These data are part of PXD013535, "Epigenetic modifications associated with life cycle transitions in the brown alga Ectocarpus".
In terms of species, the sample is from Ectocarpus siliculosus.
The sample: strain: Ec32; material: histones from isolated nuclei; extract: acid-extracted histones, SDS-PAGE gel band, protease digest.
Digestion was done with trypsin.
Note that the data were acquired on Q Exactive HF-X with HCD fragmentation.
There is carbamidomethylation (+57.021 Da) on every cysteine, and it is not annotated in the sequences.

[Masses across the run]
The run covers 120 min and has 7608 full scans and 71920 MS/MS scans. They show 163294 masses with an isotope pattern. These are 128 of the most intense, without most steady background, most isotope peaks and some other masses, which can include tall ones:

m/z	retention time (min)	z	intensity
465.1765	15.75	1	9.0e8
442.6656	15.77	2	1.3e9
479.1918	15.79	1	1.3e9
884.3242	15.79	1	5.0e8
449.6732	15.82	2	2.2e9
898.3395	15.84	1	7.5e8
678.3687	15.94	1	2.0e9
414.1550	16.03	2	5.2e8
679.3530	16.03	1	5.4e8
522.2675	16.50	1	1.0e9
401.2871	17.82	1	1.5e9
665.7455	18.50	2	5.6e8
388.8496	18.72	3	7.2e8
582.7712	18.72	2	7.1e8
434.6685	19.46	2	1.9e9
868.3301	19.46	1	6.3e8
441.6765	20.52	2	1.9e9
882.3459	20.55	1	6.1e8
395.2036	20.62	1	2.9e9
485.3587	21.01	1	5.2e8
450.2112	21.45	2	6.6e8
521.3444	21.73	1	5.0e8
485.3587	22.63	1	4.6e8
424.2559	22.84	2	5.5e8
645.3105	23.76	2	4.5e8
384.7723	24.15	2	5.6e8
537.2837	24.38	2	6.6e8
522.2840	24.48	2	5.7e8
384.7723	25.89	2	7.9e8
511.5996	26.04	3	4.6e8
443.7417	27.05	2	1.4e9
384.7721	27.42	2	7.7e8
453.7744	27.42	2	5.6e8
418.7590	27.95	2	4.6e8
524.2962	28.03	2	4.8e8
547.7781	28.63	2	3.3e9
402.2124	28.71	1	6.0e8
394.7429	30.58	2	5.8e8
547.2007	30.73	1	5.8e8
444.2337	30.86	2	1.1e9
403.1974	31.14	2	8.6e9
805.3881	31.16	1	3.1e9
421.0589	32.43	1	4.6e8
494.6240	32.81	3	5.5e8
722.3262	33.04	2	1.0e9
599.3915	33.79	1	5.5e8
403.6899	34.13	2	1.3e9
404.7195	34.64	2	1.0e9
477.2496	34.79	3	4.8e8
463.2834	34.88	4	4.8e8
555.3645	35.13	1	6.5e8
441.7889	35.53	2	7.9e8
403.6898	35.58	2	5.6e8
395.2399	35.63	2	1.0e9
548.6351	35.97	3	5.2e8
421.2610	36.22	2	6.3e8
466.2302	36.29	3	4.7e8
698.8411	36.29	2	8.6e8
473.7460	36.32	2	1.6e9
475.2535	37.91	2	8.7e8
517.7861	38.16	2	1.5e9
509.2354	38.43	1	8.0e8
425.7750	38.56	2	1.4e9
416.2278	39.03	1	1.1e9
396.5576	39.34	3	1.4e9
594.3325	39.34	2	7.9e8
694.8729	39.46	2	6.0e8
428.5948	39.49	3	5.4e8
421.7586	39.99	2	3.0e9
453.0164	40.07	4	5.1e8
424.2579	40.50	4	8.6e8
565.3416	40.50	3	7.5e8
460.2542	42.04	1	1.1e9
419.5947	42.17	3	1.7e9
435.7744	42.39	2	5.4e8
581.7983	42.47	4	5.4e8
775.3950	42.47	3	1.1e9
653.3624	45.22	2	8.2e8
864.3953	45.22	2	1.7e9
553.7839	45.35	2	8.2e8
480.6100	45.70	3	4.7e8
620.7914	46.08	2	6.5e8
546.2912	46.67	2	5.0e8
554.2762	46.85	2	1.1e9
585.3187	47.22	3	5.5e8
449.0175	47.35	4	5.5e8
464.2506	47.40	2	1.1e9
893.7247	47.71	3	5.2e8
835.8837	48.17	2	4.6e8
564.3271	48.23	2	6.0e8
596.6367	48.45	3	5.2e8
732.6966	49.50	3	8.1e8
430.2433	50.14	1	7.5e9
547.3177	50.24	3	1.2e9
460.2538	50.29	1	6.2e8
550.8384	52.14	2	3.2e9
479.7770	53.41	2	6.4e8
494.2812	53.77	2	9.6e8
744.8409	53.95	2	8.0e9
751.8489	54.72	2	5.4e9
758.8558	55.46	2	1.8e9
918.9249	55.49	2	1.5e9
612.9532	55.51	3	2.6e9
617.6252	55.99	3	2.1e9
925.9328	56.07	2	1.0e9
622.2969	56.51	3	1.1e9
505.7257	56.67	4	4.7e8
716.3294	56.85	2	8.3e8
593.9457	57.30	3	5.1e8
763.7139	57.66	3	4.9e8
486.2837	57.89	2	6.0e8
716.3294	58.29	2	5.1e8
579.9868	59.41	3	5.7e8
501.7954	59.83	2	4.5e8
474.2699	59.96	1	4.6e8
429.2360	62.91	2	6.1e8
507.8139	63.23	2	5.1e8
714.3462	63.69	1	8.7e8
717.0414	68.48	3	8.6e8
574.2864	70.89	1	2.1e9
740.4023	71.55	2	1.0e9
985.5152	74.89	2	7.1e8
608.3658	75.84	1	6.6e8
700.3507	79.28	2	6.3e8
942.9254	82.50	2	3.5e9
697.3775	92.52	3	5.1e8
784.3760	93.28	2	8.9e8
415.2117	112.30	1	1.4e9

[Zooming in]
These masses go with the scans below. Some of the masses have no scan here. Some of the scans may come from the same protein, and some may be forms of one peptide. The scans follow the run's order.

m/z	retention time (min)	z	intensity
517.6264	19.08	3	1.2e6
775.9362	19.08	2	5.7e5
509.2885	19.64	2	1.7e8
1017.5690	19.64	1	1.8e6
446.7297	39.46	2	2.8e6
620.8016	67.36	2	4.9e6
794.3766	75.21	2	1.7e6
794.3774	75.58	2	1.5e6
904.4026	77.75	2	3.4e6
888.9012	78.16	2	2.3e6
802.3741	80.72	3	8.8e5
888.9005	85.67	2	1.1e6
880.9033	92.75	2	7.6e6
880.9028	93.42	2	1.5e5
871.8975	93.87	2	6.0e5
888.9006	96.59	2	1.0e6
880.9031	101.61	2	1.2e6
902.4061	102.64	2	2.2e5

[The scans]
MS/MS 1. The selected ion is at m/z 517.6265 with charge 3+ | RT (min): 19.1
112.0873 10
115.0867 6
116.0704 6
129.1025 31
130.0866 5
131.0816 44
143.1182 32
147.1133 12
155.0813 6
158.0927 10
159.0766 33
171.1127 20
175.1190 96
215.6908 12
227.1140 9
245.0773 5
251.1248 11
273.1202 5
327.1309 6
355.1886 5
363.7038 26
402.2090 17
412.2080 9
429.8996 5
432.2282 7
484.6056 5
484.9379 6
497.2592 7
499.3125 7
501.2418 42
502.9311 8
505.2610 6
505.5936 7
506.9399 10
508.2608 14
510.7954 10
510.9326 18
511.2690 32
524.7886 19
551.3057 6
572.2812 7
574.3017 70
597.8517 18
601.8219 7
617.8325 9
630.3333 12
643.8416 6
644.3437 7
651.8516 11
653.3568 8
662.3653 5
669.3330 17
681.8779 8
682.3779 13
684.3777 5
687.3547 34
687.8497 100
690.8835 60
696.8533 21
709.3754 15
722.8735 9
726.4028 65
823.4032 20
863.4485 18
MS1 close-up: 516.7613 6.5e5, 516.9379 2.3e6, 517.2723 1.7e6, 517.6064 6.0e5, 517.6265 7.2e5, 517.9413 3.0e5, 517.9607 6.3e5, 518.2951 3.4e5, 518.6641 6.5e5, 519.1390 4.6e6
Putative peptide: VAGESGKLTRYNKK - 90%
Identified fragments:
112.0873 10 immonium R-17
115.0867 6 n/a
116.0704 6 n/a
129.1025 31 y1-18
130.0866 5 y1-17
131.0816 44 n/a
143.1182 32 a2
147.1133 12 y1
155.0813 6 n/a
158.0927 10 n/a
159.0766 33 n/a
171.1127 20 b2
175.1190 96 n/a
215.6908 12 n/a
227.1140 9 n/a
245.0773 5 n/a
251.1248 11 n/a
273.1202 5 n/a
327.1309 6 n/a
355.1886 5 n/a
363.7038 26 n/a
402.2090 17 n/a
412.2080 9 n/a
429.8996 5 n/a
432.2282 7 n/a
484.6056 5 y13^3
484.9379 6 y13^3+i
497.2592 7 n/a
499.3125 7 n/a
501.2418 42 n/a
502.9311 8 n/a
505.2610 6 n/a
505.5936 7 n/a
506.9399 10 n/a
508.2608 14 n/a
510.7954 10 n/a
510.9326 18 n/a
511.2690 32 n/a
524.7886 19 n/a
551.3057 6 n/a
572.2812 7 n/a
574.3017 70 n/a
597.8517 18 y10^2
601.8219 7 n/a
617.8325 9 n/a
630.3333 12 n/a
643.8416 6 n/a
644.3437 7 n/a
651.8516 11 n/a
653.3568 8 n/a
662.3653 5 n/a
669.3330 17 n/a
681.8779 8 y12-18^2
682.3779 13 y12-18^2+i
684.3777 5 n/a
687.3547 34 n/a
687.8497 100 n/a
690.8835 60 y12^2
696.8533 21 n/a
709.3754 15 n/a
722.8735 9 n/a
726.4028 65 y13^2
823.4032 20 n/a
863.4485 18 n/a
Looks chimeric with: SASRPARPGPAPGGDR (3+), giving b2 159.0766, y1 175.1190, b4 402.2090, y5 501.2418, y6 572.2812, y7 669.3330, y9 823.4032

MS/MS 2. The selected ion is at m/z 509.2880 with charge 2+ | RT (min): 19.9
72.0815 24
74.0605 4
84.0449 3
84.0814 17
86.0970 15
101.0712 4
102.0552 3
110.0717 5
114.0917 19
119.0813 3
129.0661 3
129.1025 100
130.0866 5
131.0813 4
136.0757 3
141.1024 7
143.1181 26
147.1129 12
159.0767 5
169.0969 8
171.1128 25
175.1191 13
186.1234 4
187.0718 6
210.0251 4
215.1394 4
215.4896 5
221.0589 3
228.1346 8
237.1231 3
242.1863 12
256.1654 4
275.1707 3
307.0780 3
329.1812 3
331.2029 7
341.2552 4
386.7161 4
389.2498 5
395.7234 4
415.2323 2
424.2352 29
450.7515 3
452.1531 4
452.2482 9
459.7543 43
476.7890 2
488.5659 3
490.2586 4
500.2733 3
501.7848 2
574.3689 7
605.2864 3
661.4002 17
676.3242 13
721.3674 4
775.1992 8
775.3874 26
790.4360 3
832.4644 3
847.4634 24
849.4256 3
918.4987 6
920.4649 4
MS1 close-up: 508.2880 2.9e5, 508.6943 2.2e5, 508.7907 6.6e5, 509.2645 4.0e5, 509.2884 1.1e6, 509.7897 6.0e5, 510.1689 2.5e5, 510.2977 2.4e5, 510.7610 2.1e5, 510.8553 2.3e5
Against scan 1, this peptide measures about 533.30 Da lighter. Shared peaks include that scan's b2. Moved by the same mass, divided by the ion's charge: scan 1's y10^2 to 331.2029 (y6^2 here), y12^2 to 424.2352 (y8^2 here), y13^2 to 459.7543 (y9^2 here).
Putative peptide: VAGESGKLTR - 99%
Identified fragments:
72.0815 24 immonium V
74.0605 4 immonium T
84.0449 3 immonium E-18
84.0814 17 immonium K-17
86.0970 15 immonium L/I
101.0712 4 internal AG-28
102.0552 3 immonium E
110.0717 5 n/a
114.0917 19 n/a
119.0813 3 n/a
129.0661 3 internal AG
129.1025 100 n/a
130.0866 5 n/a
131.0813 4 n/a
136.0757 3 n/a
141.1024 7 n/a
143.1181 26 a2
147.1129 12 n/a
159.0767 5 internal GE-28
169.0969 8 n/a
171.1128 25 b2
175.1191 13 y1
186.1234 4 internal GK
187.0718 6 internal GE
210.0251 4 n/a
215.1394 4 internal LT
215.4896 5 n/a
221.0589 3 n/a
228.1346 8 b3
237.1231 3 n/a
242.1863 12 internal KL
256.1654 4 n/a
275.1707 3 n/a
307.0780 3 n/a
329.1812 3 n/a
331.2029 7 y6^2
341.2552 4 n/a
386.7161 4 y7-18^2
389.2498 5 y3
395.7234 4 y7^2
415.2323 2 y8-18^2
424.2352 29 y8^2
450.7515 3 y9-18^2
452.1531 4 n/a
452.2482 9 n/a
459.7543 43 y9^2
476.7890 2 n/a
488.5659 3 n/a
490.2586 4 n/a
500.2733 3 n/a
501.7848 2 n/a
574.3689 7 y5
605.2864 3 n/a
661.4002 17 y6
676.3242 13 n/a
721.3674 4 n/a
775.1992 8 n/a
775.3874 26 n/a
790.4360 3 y7
832.4644 3 n/a
847.4634 24 y8
849.4256 3 n/a
918.4987 6 y9
920.4649 4 n/a

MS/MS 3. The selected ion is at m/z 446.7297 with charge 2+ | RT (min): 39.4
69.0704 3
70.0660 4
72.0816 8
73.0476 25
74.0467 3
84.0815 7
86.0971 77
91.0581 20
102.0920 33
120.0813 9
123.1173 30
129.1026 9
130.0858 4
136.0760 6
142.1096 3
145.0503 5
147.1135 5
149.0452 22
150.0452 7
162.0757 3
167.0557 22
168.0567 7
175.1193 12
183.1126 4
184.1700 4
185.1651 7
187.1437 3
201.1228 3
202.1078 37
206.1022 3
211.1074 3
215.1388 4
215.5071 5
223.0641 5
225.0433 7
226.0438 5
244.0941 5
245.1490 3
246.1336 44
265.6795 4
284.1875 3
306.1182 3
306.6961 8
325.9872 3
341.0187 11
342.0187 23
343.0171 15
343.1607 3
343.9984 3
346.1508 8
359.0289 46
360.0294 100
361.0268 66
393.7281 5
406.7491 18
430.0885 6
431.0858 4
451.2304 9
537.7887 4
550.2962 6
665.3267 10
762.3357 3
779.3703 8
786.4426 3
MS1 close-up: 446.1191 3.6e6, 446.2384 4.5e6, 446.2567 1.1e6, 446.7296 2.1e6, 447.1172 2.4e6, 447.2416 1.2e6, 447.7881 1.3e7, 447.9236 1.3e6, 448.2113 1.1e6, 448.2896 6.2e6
Putative peptide: INDVFER - 80%
Identified fragments:
69.0704 3 n/a
70.0660 4 n/a
72.0816 8 immonium V
73.0476 25 n/a
74.0467 3 n/a
84.0815 7 n/a
86.0971 77 immonium L/I
91.0581 20 n/a
102.0920 33 n/a
120.0813 9 immonium F
123.1173 30 n/a
129.1026 9 n/a
130.0858 4 n/a
136.0760 6 n/a
142.1096 3 n/a
145.0503 5 n/a
147.1135 5 n/a
149.0452 22 n/a
150.0452 7 n/a
162.0757 3 n/a
167.0557 22 n/a
168.0567 7 n/a
175.1193 12 y1
183.1126 4 n/a
184.1700 4 n/a
185.1651 7 n/a
187.1437 3 n/a
201.1228 3 n/a
202.1078 37 n/a
206.1022 3 n/a
211.1074 3 b2-17
215.1388 4 n/a
215.5071 5 n/a
223.0641 5 n/a
225.0433 7 n/a
226.0438 5 n/a
244.0941 5 n/a
245.1490 3 n/a
246.1336 44 n/a
265.6795 4 n/a
284.1875 3 n/a
306.1182 3 n/a
306.6961 8 n/a
325.9872 3 n/a
341.0187 11 n/a
342.0187 23 n/a
343.0171 15 n/a
343.1607 3 b3
343.9984 3 n/a
346.1508 8 n/a
359.0289 46 n/a
360.0294 100 n/a
361.0268 66 n/a
393.7281 5 n/a
406.7491 18 n/a
430.0885 6 n/a
431.0858 4 n/a
451.2304 9 y3
537.7887 4 n/a
550.2962 6 y4
665.3267 10 y5
762.3357 3 y6-17
779.3703 8 y6
786.4426 3 n/a

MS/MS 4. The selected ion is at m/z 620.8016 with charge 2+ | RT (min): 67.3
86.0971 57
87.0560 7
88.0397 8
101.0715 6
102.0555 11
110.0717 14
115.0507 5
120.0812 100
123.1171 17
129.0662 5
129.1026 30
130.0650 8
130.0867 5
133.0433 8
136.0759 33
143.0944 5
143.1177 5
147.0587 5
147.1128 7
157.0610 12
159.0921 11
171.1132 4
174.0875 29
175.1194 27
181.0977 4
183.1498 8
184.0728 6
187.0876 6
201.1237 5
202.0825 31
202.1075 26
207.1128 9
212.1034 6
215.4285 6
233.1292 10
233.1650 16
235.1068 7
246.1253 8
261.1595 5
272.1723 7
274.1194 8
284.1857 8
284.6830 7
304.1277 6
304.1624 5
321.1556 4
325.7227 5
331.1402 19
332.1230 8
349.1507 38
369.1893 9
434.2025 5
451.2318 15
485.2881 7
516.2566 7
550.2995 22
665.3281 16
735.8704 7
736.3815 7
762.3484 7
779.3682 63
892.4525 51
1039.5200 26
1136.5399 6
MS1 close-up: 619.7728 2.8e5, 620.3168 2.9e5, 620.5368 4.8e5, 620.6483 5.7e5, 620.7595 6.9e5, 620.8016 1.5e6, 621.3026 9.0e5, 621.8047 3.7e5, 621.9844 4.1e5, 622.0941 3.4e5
Putative peptide: NSFINDVFER - 99%
Identified fragments:
86.0971 57 immonium L/I
87.0560 7 a1
88.0397 8 immonium D
101.0715 6 n/a
102.0555 11 immonium E
110.0717 14 n/a
115.0507 5 n/a
120.0812 100 immonium F
123.1171 17 n/a
129.0662 5 n/a
129.1026 30 n/a
130.0650 8 n/a
130.0867 5 n/a
133.0433 8 n/a
136.0759 33 n/a
143.0944 5 n/a
143.1177 5 n/a
147.0587 5 n/a
147.1128 7 n/a
157.0610 12 n/a
159.0921 11 n/a
171.1132 4 n/a
174.0875 29 a2
175.1194 27 y1
181.0977 4 n/a
183.1498 8 n/a
184.0728 6 b2-18
187.0876 6 n/a
201.1237 5 n/a
202.0825 31 b2
202.1075 26 n/a
207.1128 9 internal SF-28
212.1034 6 n/a
215.4285 6 n/a
233.1292 10 n/a
233.1650 16 internal FI-28
235.1068 7 internal SF
246.1253 8 n/a
261.1595 5 internal FI
272.1723 7 n/a
274.1194 8 n/a
284.1857 8 n/a
284.6830 7 n/a
304.1277 6 n/a
304.1624 5 y2
321.1556 4 a3
325.7227 5 n/a
331.1402 19 b3-18
332.1230 8 b3-17
349.1507 38 b3
369.1893 9 n/a
434.2025 5 y3-17
451.2318 15 y3
485.2881 7 n/a
516.2566 7 n/a
550.2995 22 y4
665.3281 16 y5
735.8704 7 n/a
736.3815 7 n/a
762.3484 7 y6-17
779.3682 63 y6
892.4525 51 y7
1039.5200 26 y8
1136.5399 6 n/a

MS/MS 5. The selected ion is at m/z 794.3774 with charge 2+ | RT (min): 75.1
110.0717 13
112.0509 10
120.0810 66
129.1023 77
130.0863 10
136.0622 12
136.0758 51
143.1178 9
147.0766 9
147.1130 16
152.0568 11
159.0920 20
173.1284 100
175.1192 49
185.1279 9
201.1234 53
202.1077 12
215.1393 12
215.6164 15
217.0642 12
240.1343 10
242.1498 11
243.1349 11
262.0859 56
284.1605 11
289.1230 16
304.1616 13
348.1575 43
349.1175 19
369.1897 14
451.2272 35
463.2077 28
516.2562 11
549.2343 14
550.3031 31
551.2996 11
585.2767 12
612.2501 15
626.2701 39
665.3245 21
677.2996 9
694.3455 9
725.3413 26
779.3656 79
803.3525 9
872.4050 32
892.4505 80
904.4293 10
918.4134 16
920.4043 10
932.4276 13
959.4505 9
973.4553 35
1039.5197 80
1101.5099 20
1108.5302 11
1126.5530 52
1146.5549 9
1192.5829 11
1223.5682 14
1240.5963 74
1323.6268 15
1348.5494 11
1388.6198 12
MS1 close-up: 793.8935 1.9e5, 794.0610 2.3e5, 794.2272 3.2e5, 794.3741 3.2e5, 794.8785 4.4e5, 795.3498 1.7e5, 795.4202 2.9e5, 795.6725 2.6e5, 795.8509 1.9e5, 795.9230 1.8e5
Relative to scan 4, the neutral mass is about 347.15 Da heavier. Shared peaks include scan 4's y1, y2, y3, y4, y5, y6, y7 and y8. Shifted by that mass: that scan's b2 to 549.2343 (b5 here).
Putative peptide: SIM[Oxidation]NSFINDVFER - 99%
Identified fragments:
110.0717 13 n/a
112.0509 10 n/a
120.0810 66 immonium F
129.1023 77 n/a
130.0863 10 n/a
136.0622 12 n/a
136.0758 51 n/a
143.1178 9 n/a
147.0766 9 n/a
147.1130 16 n/a
152.0568 11 n/a
159.0920 20 n/a
173.1284 100 a2
175.1192 49 y1
185.1279 9 n/a
201.1234 53 b2
202.1077 12 n/a
215.1393 12 n/a
215.6164 15 n/a
217.0642 12 n/a
240.1343 10 n/a
242.1498 11 n/a
243.1349 11 n/a
262.0859 56 internal M[Oxidation]N
284.1605 11 b3-64
289.1230 16 n/a
304.1616 13 y2
348.1575 43 b3
349.1175 19 internal M[Oxidation]NS
369.1897 14 n/a
451.2272 35 y3
463.2077 28 n/a
516.2562 11 n/a
549.2343 14 b5
550.3031 31 y4
551.2996 11 n/a
585.2767 12 n/a
612.2501 15 n/a
626.2701 39 n/a
665.3245 21 y5
677.2996 9 n/a
694.3455 9 n/a
725.3413 26 n/a
779.3656 79 y6
803.3525 9 n/a
872.4050 32 n/a
892.4505 80 y7
904.4293 10 n/a
918.4134 16 n/a
920.4043 10 n/a
932.4276 13 n/a
959.4505 9 n/a
973.4553 35 n/a
1039.5197 80 y8
1101.5099 20 n/a
1108.5302 11 n/a
1126.5530 52 y9
1146.5549 9 n/a
1192.5829 11 n/a
1223.5682 14 y10-17
1240.5963 74 y10
1323.6268 15 y11-64
1348.5494 11 n/a
1388.6198 12 n/a

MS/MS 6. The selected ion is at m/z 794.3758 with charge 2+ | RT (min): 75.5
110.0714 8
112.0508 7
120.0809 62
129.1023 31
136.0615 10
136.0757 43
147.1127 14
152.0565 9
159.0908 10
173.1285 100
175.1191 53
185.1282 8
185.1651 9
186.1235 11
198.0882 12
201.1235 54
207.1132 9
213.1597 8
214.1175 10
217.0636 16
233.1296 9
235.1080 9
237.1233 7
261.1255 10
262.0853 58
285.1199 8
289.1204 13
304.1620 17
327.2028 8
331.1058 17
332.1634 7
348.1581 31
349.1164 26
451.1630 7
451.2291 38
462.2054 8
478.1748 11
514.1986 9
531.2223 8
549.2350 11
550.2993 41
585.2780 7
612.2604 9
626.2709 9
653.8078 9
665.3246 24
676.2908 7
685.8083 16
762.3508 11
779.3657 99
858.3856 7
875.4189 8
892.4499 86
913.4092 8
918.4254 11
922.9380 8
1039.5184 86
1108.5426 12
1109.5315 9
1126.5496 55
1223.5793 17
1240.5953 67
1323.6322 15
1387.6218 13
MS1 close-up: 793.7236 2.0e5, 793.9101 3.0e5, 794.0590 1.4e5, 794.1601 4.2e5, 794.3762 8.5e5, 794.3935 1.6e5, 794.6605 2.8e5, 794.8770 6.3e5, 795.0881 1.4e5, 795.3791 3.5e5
Same precursor as scan 5 and at about the same time. Shared peaks include that scan's y3, y4, y5, y6, y7, y8, y9 and y10.
Putative peptide: SIM[Oxidation]NSFINDVFER - 99%
Identified fragments:
110.0714 8 n/a
112.0508 7 n/a
120.0809 62 immonium F
129.1023 31 n/a
136.0615 10 n/a
136.0757 43 n/a
147.1127 14 n/a
152.0565 9 n/a
159.0908 10 n/a
173.1285 100 a2
175.1191 53 y1
185.1282 8 n/a
185.1651 9 n/a
186.1235 11 n/a
198.0882 12 n/a
201.1235 54 b2
207.1132 9 internal SF-28
213.1597 8 n/a
214.1175 10 n/a
217.0636 16 n/a
233.1296 9 internal IM[Oxidation]-28
235.1080 9 internal SF
237.1233 7 n/a
261.1255 10 internal IM[Oxidation]
262.0853 58 internal M[Oxidation]N
285.1199 8 n/a
289.1204 13 n/a
304.1620 17 y2
327.2028 8 n/a
331.1058 17 internal M[Oxidation]NS-18
332.1634 7 n/a
348.1581 31 b3
349.1164 26 internal M[Oxidation]NS
451.1630 7 n/a
451.2291 38 y3
462.2054 8 b4
478.1748 11 n/a
514.1986 9 n/a
531.2223 8 b5-18
549.2350 11 b5
550.2993 41 y4
585.2780 7 n/a
612.2604 9 n/a
626.2709 9 n/a
653.8078 9 n/a
665.3246 24 y5
676.2908 7 n/a
685.8083 16 y11-17^2
762.3508 11 n/a
779.3657 99 y6
858.3856 7 n/a
875.4189 8 y7-17
892.4499 86 y7
913.4092 8 n/a
918.4254 11 n/a
922.9380 8 n/a
1039.5184 86 y8
1108.5426 12 y9-18
1109.5315 9 y9-17
1126.5496 55 y9
1223.5793 17 y10-17
1240.5953 67 y10
1323.6322 15 y11-64
1387.6218 13 y11

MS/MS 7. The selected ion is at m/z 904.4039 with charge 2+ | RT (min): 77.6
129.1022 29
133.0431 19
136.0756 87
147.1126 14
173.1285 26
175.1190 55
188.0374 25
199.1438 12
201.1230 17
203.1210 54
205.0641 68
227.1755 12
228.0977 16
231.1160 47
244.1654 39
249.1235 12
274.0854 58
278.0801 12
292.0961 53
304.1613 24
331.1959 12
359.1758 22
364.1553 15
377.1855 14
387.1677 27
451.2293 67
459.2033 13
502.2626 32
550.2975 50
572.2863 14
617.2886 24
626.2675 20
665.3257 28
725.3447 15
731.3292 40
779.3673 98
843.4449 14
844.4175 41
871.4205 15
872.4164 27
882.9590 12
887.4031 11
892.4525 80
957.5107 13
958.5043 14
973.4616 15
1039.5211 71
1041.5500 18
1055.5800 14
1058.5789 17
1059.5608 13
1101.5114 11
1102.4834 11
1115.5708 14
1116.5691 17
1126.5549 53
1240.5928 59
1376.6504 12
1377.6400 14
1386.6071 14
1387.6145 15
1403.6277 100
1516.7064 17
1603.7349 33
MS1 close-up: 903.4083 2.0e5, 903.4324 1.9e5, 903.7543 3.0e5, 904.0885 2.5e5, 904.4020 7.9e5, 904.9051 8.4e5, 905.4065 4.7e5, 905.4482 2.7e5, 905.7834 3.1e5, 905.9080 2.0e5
Compared with scan 5, this peptide measures about 220.05 Da heavier. The peaks in common include scan 5's y3, y4, y5, y6, y7, y8, y9 and y10.
Putative peptide: GM[Oxidation]SIM[Dioxidation]NSFINDVFER - 90%
Identified fragments:
129.1022 29 n/a
133.0431 19 n/a
136.0756 87 n/a
147.1126 14 n/a
173.1285 26 internal SI-28
175.1190 55 y1
188.0374 25 n/a
199.1438 12 n/a
201.1230 17 internal SI
203.1210 54 n/a
205.0641 68 b2
227.1755 12 n/a
228.0977 16 b3-64
231.1160 47 n/a
244.1654 39 n/a
249.1235 12 n/a
274.0854 58 b3-18
278.0801 12 internal M[Dioxidation]N
292.0961 53 b3
304.1613 24 y2
331.1959 12 n/a
359.1758 22 n/a
364.1553 15 internal SIM[Dioxidation]
377.1855 14 n/a
387.1677 27 b4-18
451.2293 67 y3
459.2033 13 n/a
502.2626 32 n/a
550.2975 50 y4
572.2863 14 n/a
617.2886 24 n/a
626.2675 20 n/a
665.3257 28 y5
725.3447 15 n/a
731.3292 40 n/a
779.3673 98 y6
843.4449 14 n/a
844.4175 41 n/a
871.4205 15 n/a
872.4164 27 n/a
882.9590 12 n/a
887.4031 11 n/a
892.4525 80 y7
957.5107 13 n/a
958.5043 14 n/a
973.4616 15 n/a
1039.5211 71 y8
1041.5500 18 n/a
1055.5800 14 n/a
1058.5789 17 n/a
1059.5608 13 n/a
1101.5114 11 n/a
1102.4834 11 n/a
1115.5708 14 n/a
1116.5691 17 n/a
1126.5549 53 y9
1240.5928 59 y10
1376.6504 12 n/a
1377.6400 14 n/a
1386.6071 14 y11-17
1387.6145 15 y11-17+i
1403.6277 100 y11
1516.7064 17 y12
1603.7349 33 y13

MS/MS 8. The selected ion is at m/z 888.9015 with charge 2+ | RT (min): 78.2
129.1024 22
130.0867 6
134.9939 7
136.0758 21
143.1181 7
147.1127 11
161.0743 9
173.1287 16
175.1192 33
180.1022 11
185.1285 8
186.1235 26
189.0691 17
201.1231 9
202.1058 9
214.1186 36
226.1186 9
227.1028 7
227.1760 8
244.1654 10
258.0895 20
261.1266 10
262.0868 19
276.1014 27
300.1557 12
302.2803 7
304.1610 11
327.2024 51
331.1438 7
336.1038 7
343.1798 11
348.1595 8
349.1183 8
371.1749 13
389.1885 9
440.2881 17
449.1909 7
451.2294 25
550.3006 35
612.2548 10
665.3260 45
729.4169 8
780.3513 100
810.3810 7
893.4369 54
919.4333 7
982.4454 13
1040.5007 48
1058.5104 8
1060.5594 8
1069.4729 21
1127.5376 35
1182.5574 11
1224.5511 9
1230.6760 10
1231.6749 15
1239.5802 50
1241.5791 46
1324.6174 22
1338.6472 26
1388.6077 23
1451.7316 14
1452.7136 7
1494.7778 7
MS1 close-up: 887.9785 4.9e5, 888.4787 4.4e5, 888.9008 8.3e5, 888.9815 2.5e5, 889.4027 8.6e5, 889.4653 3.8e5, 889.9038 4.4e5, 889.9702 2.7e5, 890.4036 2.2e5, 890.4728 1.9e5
Against scan 7, the neutral mass is about 31.00 Da lighter. Shared peaks include scan 7's y1, y2, y3, y4 and y5.
Putative peptide: GMSIM[Oxidation]NSFIN[Deamidated]DVFER - 99%
Identified fragments:
129.1024 22 n/a
130.0867 6 n/a
134.9939 7 n/a
136.0758 21 n/a
143.1181 7 n/a
147.1127 11 n/a
161.0743 9 a2
173.1287 16 internal SI-28
175.1192 33 y1
180.1022 11 n/a
185.1285 8 n/a
186.1235 26 n/a
189.0691 17 b2
201.1231 9 internal SI
202.1058 9 n/a
214.1186 36 n/a
226.1186 9 n/a
227.1028 7 n/a
227.1760 8 n/a
244.1654 10 n/a
258.0895 20 b3-18
261.1266 10 internal IM[Oxidation]
262.0868 19 internal M[Oxidation]N
276.1014 27 b3
300.1557 12 n/a
302.2803 7 n/a
304.1610 11 y2
327.2024 51 n/a
331.1438 7 n/a
336.1038 7 n/a
343.1798 11 n/a
348.1595 8 internal SIM[Oxidation]
349.1183 8 internal M[Oxidation]NS
371.1749 13 b4-18
389.1885 9 b4
440.2881 17 n/a
449.1909 7 n/a
451.2294 25 y3
550.3006 35 y4
612.2548 10 n/a
665.3260 45 y5
729.4169 8 n/a
780.3513 100 y6
810.3810 7 n/a
893.4369 54 y7
919.4333 7 n/a
982.4454 13 n/a
1040.5007 48 y8
1058.5104 8 n/a
1060.5594 8 n/a
1069.4729 21 n/a
1127.5376 35 y9
1182.5574 11 n/a
1224.5511 9 y10-17
1230.6760 10 n/a
1231.6749 15 n/a
1239.5802 50 n/a
1241.5791 46 y10
1324.6174 22 y11-64
1338.6472 26 n/a
1388.6077 23 y11
1451.7316 14 n/a
1452.7136 7 n/a
1494.7778 7 n/a

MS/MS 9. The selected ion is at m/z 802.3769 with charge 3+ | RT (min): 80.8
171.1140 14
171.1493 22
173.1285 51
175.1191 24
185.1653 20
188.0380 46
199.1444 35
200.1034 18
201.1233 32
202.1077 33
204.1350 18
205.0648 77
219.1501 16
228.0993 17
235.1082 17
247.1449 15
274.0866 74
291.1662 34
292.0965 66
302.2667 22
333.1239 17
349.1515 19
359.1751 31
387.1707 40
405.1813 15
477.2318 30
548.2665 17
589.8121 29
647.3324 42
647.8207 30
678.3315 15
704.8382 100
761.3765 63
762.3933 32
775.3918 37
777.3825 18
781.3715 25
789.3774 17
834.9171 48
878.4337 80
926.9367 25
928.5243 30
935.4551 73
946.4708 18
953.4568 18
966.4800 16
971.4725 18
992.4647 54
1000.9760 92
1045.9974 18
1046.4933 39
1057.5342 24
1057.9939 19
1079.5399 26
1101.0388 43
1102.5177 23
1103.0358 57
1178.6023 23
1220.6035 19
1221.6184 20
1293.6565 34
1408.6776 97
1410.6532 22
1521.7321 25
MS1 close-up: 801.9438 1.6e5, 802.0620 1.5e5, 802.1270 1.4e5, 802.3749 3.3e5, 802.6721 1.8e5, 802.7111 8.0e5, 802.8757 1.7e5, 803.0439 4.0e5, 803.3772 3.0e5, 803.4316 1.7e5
Compared with scan 8, this peptide measures about 628.32 Da heavier. Moved by the same mass: that scan's y3 to 1079.5399 (y10 here), y4 to 1178.6023 (y11 here), y5 to 1293.6565 (y12 here), y6 to 1408.6776 (y13 here), y7 to 1521.7321 (y14 here).
Putative peptide: GM[Oxidation]SIMNSFIN[Deamidated]DVFERVAGESGK - 95%
Identified fragments:
171.1140 14 internal VA
171.1493 22 n/a
173.1285 51 internal SI-28
175.1191 24 n/a
185.1653 20 n/a
188.0380 46 n/a
199.1444 35 n/a
200.1034 18 n/a
201.1233 32 internal SI
202.1077 33 n/a
204.1350 18 y2
205.0648 77 b2
219.1501 16 internal VF-28
228.0993 17 b3-64
235.1082 17 internal SF
247.1449 15 internal VF
274.0866 74 b3-18
291.1662 34 y3
292.0965 66 b3
302.2667 22 n/a
333.1239 17 internal MNS
349.1515 19 internal NSF
359.1751 31 internal IMN
387.1707 40 b4-18
405.1813 15 b4
477.2318 30 y5
548.2665 17 y6
589.8121 29 y11^2
647.3324 42 y7
647.8207 30 n/a
678.3315 15 n/a
704.8382 100 y13^2
761.3765 63 y14^2
762.3933 32 n/a
775.3918 37 n/a
777.3825 18 n/a
781.3715 25 n/a
789.3774 17 n/a
834.9171 48 y15^2
878.4337 80 y16^2
926.9367 25 y17-17^2
928.5243 30 n/a
935.4551 73 y17^2
946.4708 18 n/a
953.4568 18 n/a
966.4800 16 n/a
971.4725 18 n/a
992.4647 54 y18-17^2
1000.9760 92 y18^2
1045.9974 18 n/a
1046.4933 39 n/a
1057.5342 24 y19^2
1057.9939 19 b19^2
1079.5399 26 y10
1101.0388 43 y20^2
1102.5177 23 n/a
1103.0358 57 n/a
1178.6023 23 y11
1220.6035 19 n/a
1221.6184 20 n/a
1293.6565 34 y12
1408.6776 97 y13
1410.6532 22 n/a
1521.7321 25 y14

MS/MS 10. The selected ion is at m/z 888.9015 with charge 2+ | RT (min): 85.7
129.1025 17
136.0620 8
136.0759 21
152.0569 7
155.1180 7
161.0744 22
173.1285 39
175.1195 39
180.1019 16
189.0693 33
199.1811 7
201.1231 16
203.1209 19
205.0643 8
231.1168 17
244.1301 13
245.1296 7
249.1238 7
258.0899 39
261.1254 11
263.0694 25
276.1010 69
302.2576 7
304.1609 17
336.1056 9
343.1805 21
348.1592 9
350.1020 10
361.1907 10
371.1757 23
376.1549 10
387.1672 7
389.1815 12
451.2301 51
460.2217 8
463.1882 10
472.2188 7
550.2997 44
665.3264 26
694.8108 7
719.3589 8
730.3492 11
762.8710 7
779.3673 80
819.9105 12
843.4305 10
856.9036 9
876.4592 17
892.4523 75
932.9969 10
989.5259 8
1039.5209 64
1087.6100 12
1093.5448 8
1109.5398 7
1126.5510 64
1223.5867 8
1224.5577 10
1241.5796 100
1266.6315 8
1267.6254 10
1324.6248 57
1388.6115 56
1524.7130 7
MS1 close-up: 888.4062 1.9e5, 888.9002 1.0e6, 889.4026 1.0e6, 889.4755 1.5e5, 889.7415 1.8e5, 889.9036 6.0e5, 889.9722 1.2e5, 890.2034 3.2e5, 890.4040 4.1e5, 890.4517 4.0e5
Same precursor as scan 8, but 7 min later. A modification may sit on another residue here, which would move the fragments between the two sites. The peaks in common include scan 8's b4, y1, y2, y3, y4, y5, y10 and y11.
Putative peptide: GMSIM[Oxidation]N[Deamidated]SFINDVFER - 99%
Identified fragments:
129.1025 17 n/a
136.0620 8 n/a
136.0759 21 n/a
152.0569 7 n/a
155.1180 7 n/a
161.0744 22 a2
173.1285 39 internal SI-28
175.1195 39 y1
180.1019 16 n/a
189.0693 33 b2
199.1811 7 n/a
201.1231 16 internal SI
203.1209 19 n/a
205.0643 8 n/a
231.1168 17 n/a
244.1301 13 n/a
245.1296 7 n/a
249.1238 7 n/a
258.0899 39 b3-18
261.1254 11 internal IM[Oxidation]
263.0694 25 internal M[Oxidation]N[Deamidated]
276.1010 69 b3
302.2576 7 n/a
304.1609 17 y2
336.1056 9 n/a
343.1805 21 n/a
348.1592 9 internal SIM[Oxidation]
350.1020 10 internal M[Oxidation]N[Deamidated]S
361.1907 10 a4
371.1757 23 b4-18
376.1549 10 internal IM[Oxidation]N[Deamidated]
387.1672 7 n/a
389.1815 12 b4
451.2301 51 y3
460.2217 8 n/a
463.1882 10 internal SIM[Oxidation]N[Deamidated]
472.2188 7 b5-64
550.2997 44 y4
665.3264 26 y5
694.8108 7 y11^2
719.3589 8 n/a
730.3492 11 n/a
762.8710 7 n/a
779.3673 80 y6
819.9105 12 n/a
843.4305 10 n/a
856.9036 9 precursor-64^2
876.4592 17 n/a
892.4523 75 y7
932.9969 10 n/a
989.5259 8 n/a
1039.5209 64 y8
1087.6100 12 n/a
1093.5448 8 n/a
1109.5398 7 n/a
1126.5510 64 y9
1223.5867 8 n/a
1224.5577 10 y10-17
1241.5796 100 y10
1266.6315 8 n/a
1267.6254 10 n/a
1324.6248 57 y11-64
1388.6115 56 y11
1524.7130 7 n/a

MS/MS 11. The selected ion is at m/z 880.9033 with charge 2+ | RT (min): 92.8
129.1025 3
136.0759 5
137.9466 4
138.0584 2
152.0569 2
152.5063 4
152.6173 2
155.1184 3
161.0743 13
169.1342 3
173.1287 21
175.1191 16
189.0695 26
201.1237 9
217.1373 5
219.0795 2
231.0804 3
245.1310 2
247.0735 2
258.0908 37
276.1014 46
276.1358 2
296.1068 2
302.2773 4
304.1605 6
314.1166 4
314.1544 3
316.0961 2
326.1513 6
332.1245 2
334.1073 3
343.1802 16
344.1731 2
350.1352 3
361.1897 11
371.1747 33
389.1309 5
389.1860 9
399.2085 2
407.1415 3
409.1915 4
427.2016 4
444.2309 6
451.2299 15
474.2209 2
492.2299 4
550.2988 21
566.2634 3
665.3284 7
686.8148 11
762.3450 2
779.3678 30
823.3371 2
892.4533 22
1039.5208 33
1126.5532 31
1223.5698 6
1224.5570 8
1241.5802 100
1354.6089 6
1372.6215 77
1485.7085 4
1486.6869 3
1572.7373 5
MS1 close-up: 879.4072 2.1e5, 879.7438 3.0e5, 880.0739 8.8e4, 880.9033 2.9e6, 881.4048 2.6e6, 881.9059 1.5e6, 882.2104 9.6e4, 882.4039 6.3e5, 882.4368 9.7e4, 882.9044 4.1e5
Against scan 8, this peptide measures about 16.00 Da lighter. Recurring here: scan 8's b3, b4, y1, y2, y3, y4, y5 and y10. Shifted by that mass: scan 8's y11 to 1372.6215.
Putative peptide: GMSIMN[Deamidated]SFINDVFER - 99%
Identified fragments:
129.1025 3 n/a
136.0759 5 n/a
137.9466 4 n/a
138.0584 2 n/a
152.0569 2 n/a
152.5063 4 n/a
152.6173 2 n/a
155.1184 3 n/a
161.0743 13 a2
169.1342 3 n/a
173.1287 21 internal SI-28
175.1191 16 y1
189.0695 26 b2
201.1237 9 internal SI
217.1373 5 internal IM-28
219.0795 2 internal MS
231.0804 3 n/a
245.1310 2 internal IM
247.0735 2 internal MN[Deamidated]
258.0908 37 b3-18
276.1014 46 b3
276.1358 2 n/a
296.1068 2 n/a
302.2773 4 n/a
304.1605 6 y2
314.1166 4 n/a
314.1544 3 n/a
316.0961 2 internal MN[Deamidated]S-18
326.1513 6 n/a
332.1245 2 internal N[Deamidated]SF-18
334.1073 3 internal MN[Deamidated]S
343.1802 16 n/a
344.1731 2 n/a
350.1352 3 internal N[Deamidated]SF
361.1897 11 a4
371.1747 33 b4-18
389.1309 5 n/a
389.1860 9 b4
399.2085 2 n/a
407.1415 3 n/a
409.1915 4 n/a
427.2016 4 n/a
444.2309 6 n/a
451.2299 15 y3
474.2209 2 n/a
492.2299 4 n/a
550.2988 21 y4
566.2634 3 n/a
665.3284 7 y5
686.8148 11 y11^2
762.3450 2 y6-17
779.3678 30 y6
823.3371 2 n/a
892.4533 22 y7
1039.5208 33 y8
1126.5532 31 y9
1223.5698 6 y10-18
1224.5570 8 y10-17
1241.5802 100 y10
1354.6089 6 y11-18
1372.6215 77 y11
1485.7085 4 y12
1486.6869 3 n/a
1572.7373 5 y13

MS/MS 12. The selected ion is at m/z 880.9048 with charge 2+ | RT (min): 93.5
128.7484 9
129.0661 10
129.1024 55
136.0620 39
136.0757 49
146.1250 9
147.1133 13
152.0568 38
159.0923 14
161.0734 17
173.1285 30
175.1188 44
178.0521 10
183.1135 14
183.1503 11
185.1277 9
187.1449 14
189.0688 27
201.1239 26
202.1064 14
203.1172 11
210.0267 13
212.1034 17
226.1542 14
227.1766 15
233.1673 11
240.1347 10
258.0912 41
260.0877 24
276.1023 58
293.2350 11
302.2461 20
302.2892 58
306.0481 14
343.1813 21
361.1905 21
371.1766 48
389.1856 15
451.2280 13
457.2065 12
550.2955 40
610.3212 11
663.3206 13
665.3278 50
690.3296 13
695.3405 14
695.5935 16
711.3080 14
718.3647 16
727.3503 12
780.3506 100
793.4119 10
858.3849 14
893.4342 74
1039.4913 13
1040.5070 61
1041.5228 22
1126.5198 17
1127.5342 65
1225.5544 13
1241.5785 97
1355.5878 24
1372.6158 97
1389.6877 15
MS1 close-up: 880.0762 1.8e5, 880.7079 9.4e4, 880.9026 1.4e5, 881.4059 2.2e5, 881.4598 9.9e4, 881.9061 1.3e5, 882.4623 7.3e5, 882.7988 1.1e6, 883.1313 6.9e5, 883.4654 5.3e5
The same precursor as scan 11. A modification may sit on another residue here, which would move the fragments between the two sites. Shared peaks include scan 11's b3, b4, y1, y3, y4, y5, y10 and y11.
Putative peptide: GMSIMNSFIN[Deamidated]DVFER - 99%
Identified fragments:
128.7484 9 n/a
129.0661 10 n/a
129.1024 55 n/a
136.0620 39 n/a
136.0757 49 n/a
146.1250 9 n/a
147.1133 13 n/a
152.0568 38 n/a
159.0923 14 n/a
161.0734 17 a2
173.1285 30 internal SI-28
175.1188 44 y1
178.0521 10 n/a
183.1135 14 internal SI-18
183.1503 11 n/a
185.1277 9 n/a
187.1449 14 n/a
189.0688 27 b2
201.1239 26 internal SI
202.1064 14 n/a
203.1172 11 n/a
210.0267 13 n/a
212.1034 17 n/a
226.1542 14 n/a
227.1766 15 n/a
233.1673 11 n/a
240.1347 10 n/a
258.0912 41 b3-18
260.0877 24 n/a
276.1023 58 b3
293.2350 11 n/a
302.2461 20 n/a
302.2892 58 n/a
306.0481 14 n/a
343.1813 21 n/a
361.1905 21 a4
371.1766 48 b4-18
389.1856 15 b4
451.2280 13 y3
457.2065 12 n/a
550.2955 40 y4
610.3212 11 n/a
663.3206 13 n/a
665.3278 50 y5
690.3296 13 n/a
695.3405 14 n/a
695.5935 16 n/a
711.3080 14 n/a
718.3647 16 n/a
727.3503 12 n/a
780.3506 100 y6
793.4119 10 n/a
858.3849 14 n/a
893.4342 74 y7
1039.4913 13 n/a
1040.5070 61 y8
1041.5228 22 n/a
1126.5198 17 n/a
1127.5342 65 y9
1225.5544 13 n/a
1241.5785 97 y10
1355.5878 24 y11-17
1372.6158 97 y11
1389.6877 15 n/a

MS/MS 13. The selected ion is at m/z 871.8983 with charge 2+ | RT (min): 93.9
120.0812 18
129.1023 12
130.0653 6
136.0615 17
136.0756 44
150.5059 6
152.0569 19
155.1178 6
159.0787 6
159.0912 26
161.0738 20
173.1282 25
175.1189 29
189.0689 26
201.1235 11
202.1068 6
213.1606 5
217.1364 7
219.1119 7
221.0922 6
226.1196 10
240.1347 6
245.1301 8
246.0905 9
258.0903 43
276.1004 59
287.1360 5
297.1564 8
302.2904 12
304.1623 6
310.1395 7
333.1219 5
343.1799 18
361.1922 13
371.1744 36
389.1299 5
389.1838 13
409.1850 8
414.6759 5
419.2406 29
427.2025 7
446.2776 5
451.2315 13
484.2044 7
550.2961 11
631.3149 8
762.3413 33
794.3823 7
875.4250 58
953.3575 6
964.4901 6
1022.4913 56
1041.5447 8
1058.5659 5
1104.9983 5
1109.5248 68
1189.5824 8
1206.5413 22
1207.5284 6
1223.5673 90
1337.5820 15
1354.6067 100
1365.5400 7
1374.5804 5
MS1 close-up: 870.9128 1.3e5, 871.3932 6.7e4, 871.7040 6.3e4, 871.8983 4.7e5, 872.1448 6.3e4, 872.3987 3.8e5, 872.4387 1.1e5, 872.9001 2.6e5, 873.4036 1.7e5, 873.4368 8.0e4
Against scan 11, this peptide measures about 18.01 Da lighter. The peaks in common include scan 11's b2, b3, b4, y1, y2, y3 and y4. Moved by the same mass: scan 11's y10 to 1223.5673, y11 to 1354.6067.
Putative peptide: GMSIMNSFIN[Ammonia-loss]DVFER - 75%
Identified fragments:
120.0812 18 immonium F
129.1023 12 n/a
130.0653 6 n/a
136.0615 17 n/a
136.0756 44 n/a
150.5059 6 n/a
152.0569 19 n/a
155.1178 6 n/a
159.0787 6 n/a
159.0912 26 n/a
161.0738 20 a2
173.1282 25 internal SI-28
175.1189 29 y1
189.0689 26 b2
201.1235 11 internal SI
202.1068 6 n/a
213.1606 5 n/a
217.1364 7 internal IM-28
219.1119 7 n/a
221.0922 6 n/a
226.1196 10 n/a
240.1347 6 n/a
245.1301 8 internal IM
246.0905 9 internal MN
258.0903 43 b3-18
276.1004 59 b3
287.1360 5 y2-17
297.1564 8 n/a
302.2904 12 n/a
304.1623 6 y2
310.1395 7 n/a
333.1219 5 internal MNS
343.1799 18 n/a
361.1922 13 a4
371.1744 36 b4-18
389.1299 5 n/a
389.1838 13 b4
409.1850 8 n/a
414.6759 5 n/a
419.2406 29 n/a
427.2025 7 n/a
446.2776 5 n/a
451.2315 13 y3
484.2044 7 n/a
550.2961 11 y4
631.3149 8 n/a
762.3413 33 y6
794.3823 7 n/a
875.4250 58 y7
953.3575 6 n/a
964.4901 6 n/a
1022.4913 56 y8
1041.5447 8 n/a
1058.5659 5 n/a
1104.9983 5 n/a
1109.5248 68 y9
1189.5824 8 n/a
1206.5413 22 y10-17
1207.5284 6 n/a
1223.5673 90 y10
1337.5820 15 y11-17
1354.6067 100 y11
1365.5400 7 n/a
1374.5804 5 n/a

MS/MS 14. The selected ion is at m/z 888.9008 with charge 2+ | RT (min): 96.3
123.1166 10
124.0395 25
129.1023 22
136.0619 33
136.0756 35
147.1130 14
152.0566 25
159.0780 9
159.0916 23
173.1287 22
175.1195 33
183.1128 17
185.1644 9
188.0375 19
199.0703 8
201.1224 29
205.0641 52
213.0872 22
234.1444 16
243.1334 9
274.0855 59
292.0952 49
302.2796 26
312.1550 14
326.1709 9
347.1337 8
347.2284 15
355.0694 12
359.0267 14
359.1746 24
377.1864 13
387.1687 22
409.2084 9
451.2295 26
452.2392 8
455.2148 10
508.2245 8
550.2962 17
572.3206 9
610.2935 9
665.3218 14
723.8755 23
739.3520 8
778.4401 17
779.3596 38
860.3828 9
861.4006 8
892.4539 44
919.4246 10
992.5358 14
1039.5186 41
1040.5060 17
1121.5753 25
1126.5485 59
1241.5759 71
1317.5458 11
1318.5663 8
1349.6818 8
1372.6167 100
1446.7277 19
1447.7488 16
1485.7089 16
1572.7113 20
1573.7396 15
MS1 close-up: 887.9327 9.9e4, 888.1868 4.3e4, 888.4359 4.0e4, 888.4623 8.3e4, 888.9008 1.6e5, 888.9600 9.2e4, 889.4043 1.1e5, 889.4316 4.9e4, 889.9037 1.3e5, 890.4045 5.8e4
Same precursor as scan 8, but 18 min later. A modification may sit on another residue here, which would move the fragments between the two sites. The peaks in common include scan 8's y1, y3, y4, y5 and y10.
Putative peptide: GM[Oxidation]SIMN[Deamidated]SFINDVFER - 99%
Identified fragments:
123.1166 10 n/a
124.0395 25 n/a
129.1023 22 n/a
136.0619 33 n/a
136.0756 35 n/a
147.1130 14 n/a
152.0566 25 n/a
159.0780 9 n/a
159.0916 23 n/a
173.1287 22 internal SI-28
175.1195 33 y1
183.1128 17 internal SI-18
185.1644 9 n/a
188.0375 19 n/a
199.0703 8 n/a
201.1224 29 internal SI
205.0641 52 b2
213.0872 22 n/a
234.1444 16 n/a
243.1334 9 n/a
274.0855 59 b3-18
292.0952 49 b3
302.2796 26 n/a
312.1550 14 n/a
326.1709 9 n/a
347.1337 8 n/a
347.2284 15 n/a
355.0694 12 n/a
359.0267 14 n/a
359.1746 24 n/a
377.1864 13 n/a
387.1687 22 b4-18
409.2084 9 n/a
451.2295 26 y3
452.2392 8 n/a
455.2148 10 n/a
508.2245 8 n/a
550.2962 17 y4
572.3206 9 n/a
610.2935 9 n/a
665.3218 14 y5
723.8755 23 n/a
739.3520 8 n/a
778.4401 17 n/a
779.3596 38 y6
860.3828 9 y14^2
861.4006 8 n/a
892.4539 44 y7
919.4246 10 n/a
992.5358 14 n/a
1039.5186 41 y8
1040.5060 17 n/a
1121.5753 25 n/a
1126.5485 59 y9
1241.5759 71 y10
1317.5458 11 n/a
1318.5663 8 n/a
1349.6818 8 n/a
1372.6167 100 y11
1446.7277 19 n/a
1447.7488 16 n/a
1485.7089 16 y12
1572.7113 20 y13
1573.7396 15 n/a

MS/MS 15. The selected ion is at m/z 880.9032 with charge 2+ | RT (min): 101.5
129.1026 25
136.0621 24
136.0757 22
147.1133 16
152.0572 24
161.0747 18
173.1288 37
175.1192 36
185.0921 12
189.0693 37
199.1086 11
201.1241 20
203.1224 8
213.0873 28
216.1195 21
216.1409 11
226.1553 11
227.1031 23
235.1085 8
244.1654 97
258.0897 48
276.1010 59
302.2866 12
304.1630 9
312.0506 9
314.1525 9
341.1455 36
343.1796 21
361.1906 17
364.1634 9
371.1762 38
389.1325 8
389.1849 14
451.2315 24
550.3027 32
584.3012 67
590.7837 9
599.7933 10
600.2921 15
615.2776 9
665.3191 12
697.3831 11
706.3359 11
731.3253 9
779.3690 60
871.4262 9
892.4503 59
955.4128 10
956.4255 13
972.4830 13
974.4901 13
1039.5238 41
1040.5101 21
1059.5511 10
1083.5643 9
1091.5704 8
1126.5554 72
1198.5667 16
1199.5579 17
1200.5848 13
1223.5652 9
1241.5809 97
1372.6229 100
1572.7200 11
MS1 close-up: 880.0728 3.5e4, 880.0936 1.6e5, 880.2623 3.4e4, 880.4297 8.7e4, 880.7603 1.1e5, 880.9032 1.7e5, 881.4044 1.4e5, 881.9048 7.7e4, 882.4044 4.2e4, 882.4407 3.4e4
Same precursor as scan 11, but 9 min later. Shared peaks include scan 11's y5, y6, y7, y8, y9, y10, y11 and y13.
Putative peptide: GMSIMN[Deamidated]SFINDVFER - 99%
Identified fragments:
129.1026 25 n/a
136.0621 24 n/a
136.0757 22 n/a
147.1133 16 n/a
152.0572 24 n/a
161.0747 18 a2
173.1288 37 internal SI-28
175.1192 36 y1
185.0921 12 n/a
189.0693 37 b2
199.1086 11 n/a
201.1241 20 internal SI
203.1224 8 n/a
213.0873 28 n/a
216.1195 21 n/a
216.1409 11 n/a
226.1553 11 n/a
227.1031 23 n/a
235.1085 8 internal SF
244.1654 97 n/a
258.0897 48 b3-18
276.1010 59 b3
302.2866 12 n/a
304.1630 9 y2
312.0506 9 n/a
314.1525 9 n/a
341.1455 36 n/a
343.1796 21 n/a
361.1906 17 a4
364.1634 9 n/a
371.1762 38 b4-18
389.1325 8 n/a
389.1849 14 b4
451.2315 24 y3
550.3027 32 y4
584.3012 67 n/a
590.7837 9 n/a
599.7933 10 n/a
600.2921 15 n/a
615.2776 9 n/a
665.3191 12 y5
697.3831 11 n/a
706.3359 11 n/a
731.3253 9 n/a
779.3690 60 y6
871.4262 9 n/a
892.4503 59 y7
955.4128 10 n/a
956.4255 13 n/a
972.4830 13 n/a
974.4901 13 n/a
1039.5238 41 y8
1040.5101 21 n/a
1059.5511 10 n/a
1083.5643 9 n/a
1091.5704 8 n/a
1126.5554 72 y9
1198.5667 16 n/a
1199.5579 17 n/a
1200.5848 13 n/a
1223.5652 9 y10-18
1241.5809 97 y10
1372.6229 100 y11
1572.7200 11 y13

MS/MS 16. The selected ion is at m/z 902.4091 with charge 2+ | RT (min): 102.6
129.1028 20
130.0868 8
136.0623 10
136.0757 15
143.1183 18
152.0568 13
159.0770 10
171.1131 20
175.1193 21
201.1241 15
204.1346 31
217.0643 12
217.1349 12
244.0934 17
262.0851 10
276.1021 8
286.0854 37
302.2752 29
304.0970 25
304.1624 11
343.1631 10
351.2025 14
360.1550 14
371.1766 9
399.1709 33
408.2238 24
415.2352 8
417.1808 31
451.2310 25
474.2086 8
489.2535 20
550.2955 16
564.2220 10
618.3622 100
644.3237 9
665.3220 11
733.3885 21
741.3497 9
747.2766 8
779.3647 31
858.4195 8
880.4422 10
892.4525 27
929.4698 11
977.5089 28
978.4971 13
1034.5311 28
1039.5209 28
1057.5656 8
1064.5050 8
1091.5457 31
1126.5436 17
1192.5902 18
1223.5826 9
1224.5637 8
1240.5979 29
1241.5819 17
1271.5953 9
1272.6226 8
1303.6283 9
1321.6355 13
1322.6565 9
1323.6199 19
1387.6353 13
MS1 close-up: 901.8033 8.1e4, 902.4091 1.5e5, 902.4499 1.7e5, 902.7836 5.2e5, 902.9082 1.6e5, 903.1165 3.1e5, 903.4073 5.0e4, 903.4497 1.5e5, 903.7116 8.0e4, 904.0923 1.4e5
Compared with scan 7, the neutral mass is about 3.99 Da lighter. Recurring here: scan 7's y3, y4, y5, y6, y7, y8, y9 and y10.
Putative peptide: [Formyl]-GMSIM[Oxidation]NSFINDVFER - 85%
Identified fragments:
129.1028 20 n/a
130.0868 8 n/a
136.0623 10 n/a
136.0757 15 n/a
143.1183 18 n/a
152.0568 13 n/a
159.0770 10 n/a
171.1131 20 n/a
175.1193 21 y1
201.1241 15 n/a
204.1346 31 n/a
217.0643 12 b2
217.1349 12 n/a
244.0934 17 n/a
262.0851 10 n/a
276.1021 8 a3
286.0854 37 b3-18
302.2752 29 n/a
304.0970 25 b3
304.1624 11 y2
343.1631 10 internal IND
351.2025 14 n/a
360.1550 14 n/a
371.1766 9 n/a
399.1709 33 b4-18
408.2238 24 n/a
415.2352 8 n/a
417.1808 31 b4
451.2310 25 y3
474.2086 8 n/a
489.2535 20 n/a
550.2955 16 y4
564.2220 10 b5
618.3622 100 n/a
644.3237 9 n/a
665.3220 11 y5
733.3885 21 n/a
741.3497 9 n/a
747.2766 8 b7-18
779.3647 31 y6
858.4195 8 n/a
880.4422 10 n/a
892.4525 27 y7
929.4698 11 n/a
977.5089 28 n/a
978.4971 13 n/a
1034.5311 28 n/a
1039.5209 28 y8
1057.5656 8 n/a
1064.5050 8 n/a
1091.5457 31 n/a
1126.5436 17 y9
1192.5902 18 n/a
1223.5826 9 y10-17
1224.5637 8 n/a
1240.5979 29 y10
1241.5819 17 n/a
1271.5953 9 n/a
1272.6226 8 n/a
1303.6283 9 n/a
1321.6355 13 n/a
1322.6565 9 n/a
1323.6199 19 n/a
1387.6353 13 y11

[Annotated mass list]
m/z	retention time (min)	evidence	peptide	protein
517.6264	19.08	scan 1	VAGESGKLTRYNKK	Histone H2B (D7FWI8)
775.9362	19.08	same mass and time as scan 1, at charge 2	VAGESGKLTRYNKK	Histone H2B (D7FWI8)
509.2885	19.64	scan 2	VAGESGKLTR	Histone H2B (D7FWI8)
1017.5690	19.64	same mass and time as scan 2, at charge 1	VAGESGKLTR	Histone H2B (D7FWI8)
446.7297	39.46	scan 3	INDVFER (uncertain)	Histone H2B (D7FWI8), if the peptide is right
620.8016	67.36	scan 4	NSFINDVFER	Histone H2B (D7FWI8)
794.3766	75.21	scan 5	SIM[Oxidation]NSFINDVFER	Histone H2B (D7FWI8)
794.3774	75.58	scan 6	SIM[Oxidation]NSFINDVFER	Histone H2B (D7FWI8)
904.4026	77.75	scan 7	GM[Oxidation]SIM[Dioxidation]NSFINDVFER	Histone H2B (D7FWI8)
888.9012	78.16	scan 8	GMSIM[Oxidation]NSFIN[Deamidated]DVFER	Histone H2B (D7FWI8)
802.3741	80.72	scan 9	GM[Oxidation]SIMNSFIN[Deamidated]DVFERVAGESGK	Histone H2B (D7FWI8)
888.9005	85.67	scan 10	GMSIM[Oxidation]N[Deamidated]SFINDVFER	Histone H2B (D7FWI8)
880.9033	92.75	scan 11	GMSIMN[Deamidated]SFINDVFER	Histone H2B (D7FWI8)
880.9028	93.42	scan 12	GMSIMNSFIN[Deamidated]DVFER	Histone H2B (D7FWI8)
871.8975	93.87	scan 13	GMSIMNSFIN[Ammonia-loss]DVFER (uncertain)	Histone H2B (D7FWI8), if the peptide is right
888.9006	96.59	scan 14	GM[Oxidation]SIMN[Deamidated]SFINDVFER	Histone H2B (D7FWI8)
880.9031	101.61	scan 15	GMSIMN[Deamidated]SFINDVFER	Histone H2B (D7FWI8)
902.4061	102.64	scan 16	[Formyl]-GMSIM[Oxidation]NSFINDVFER	Histone H2B (D7FWI8)

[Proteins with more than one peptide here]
- Scans 1, 2, 4, 5, 6, 7, 8, 9, 10, 11, 12, 14, 15 and 16: 6 peptides of Histone H2B (Esi_0037_0094, D7FWI8). These scans cover residues 50-78 of its 116 residues. Scans 3 and 13 may belong here too.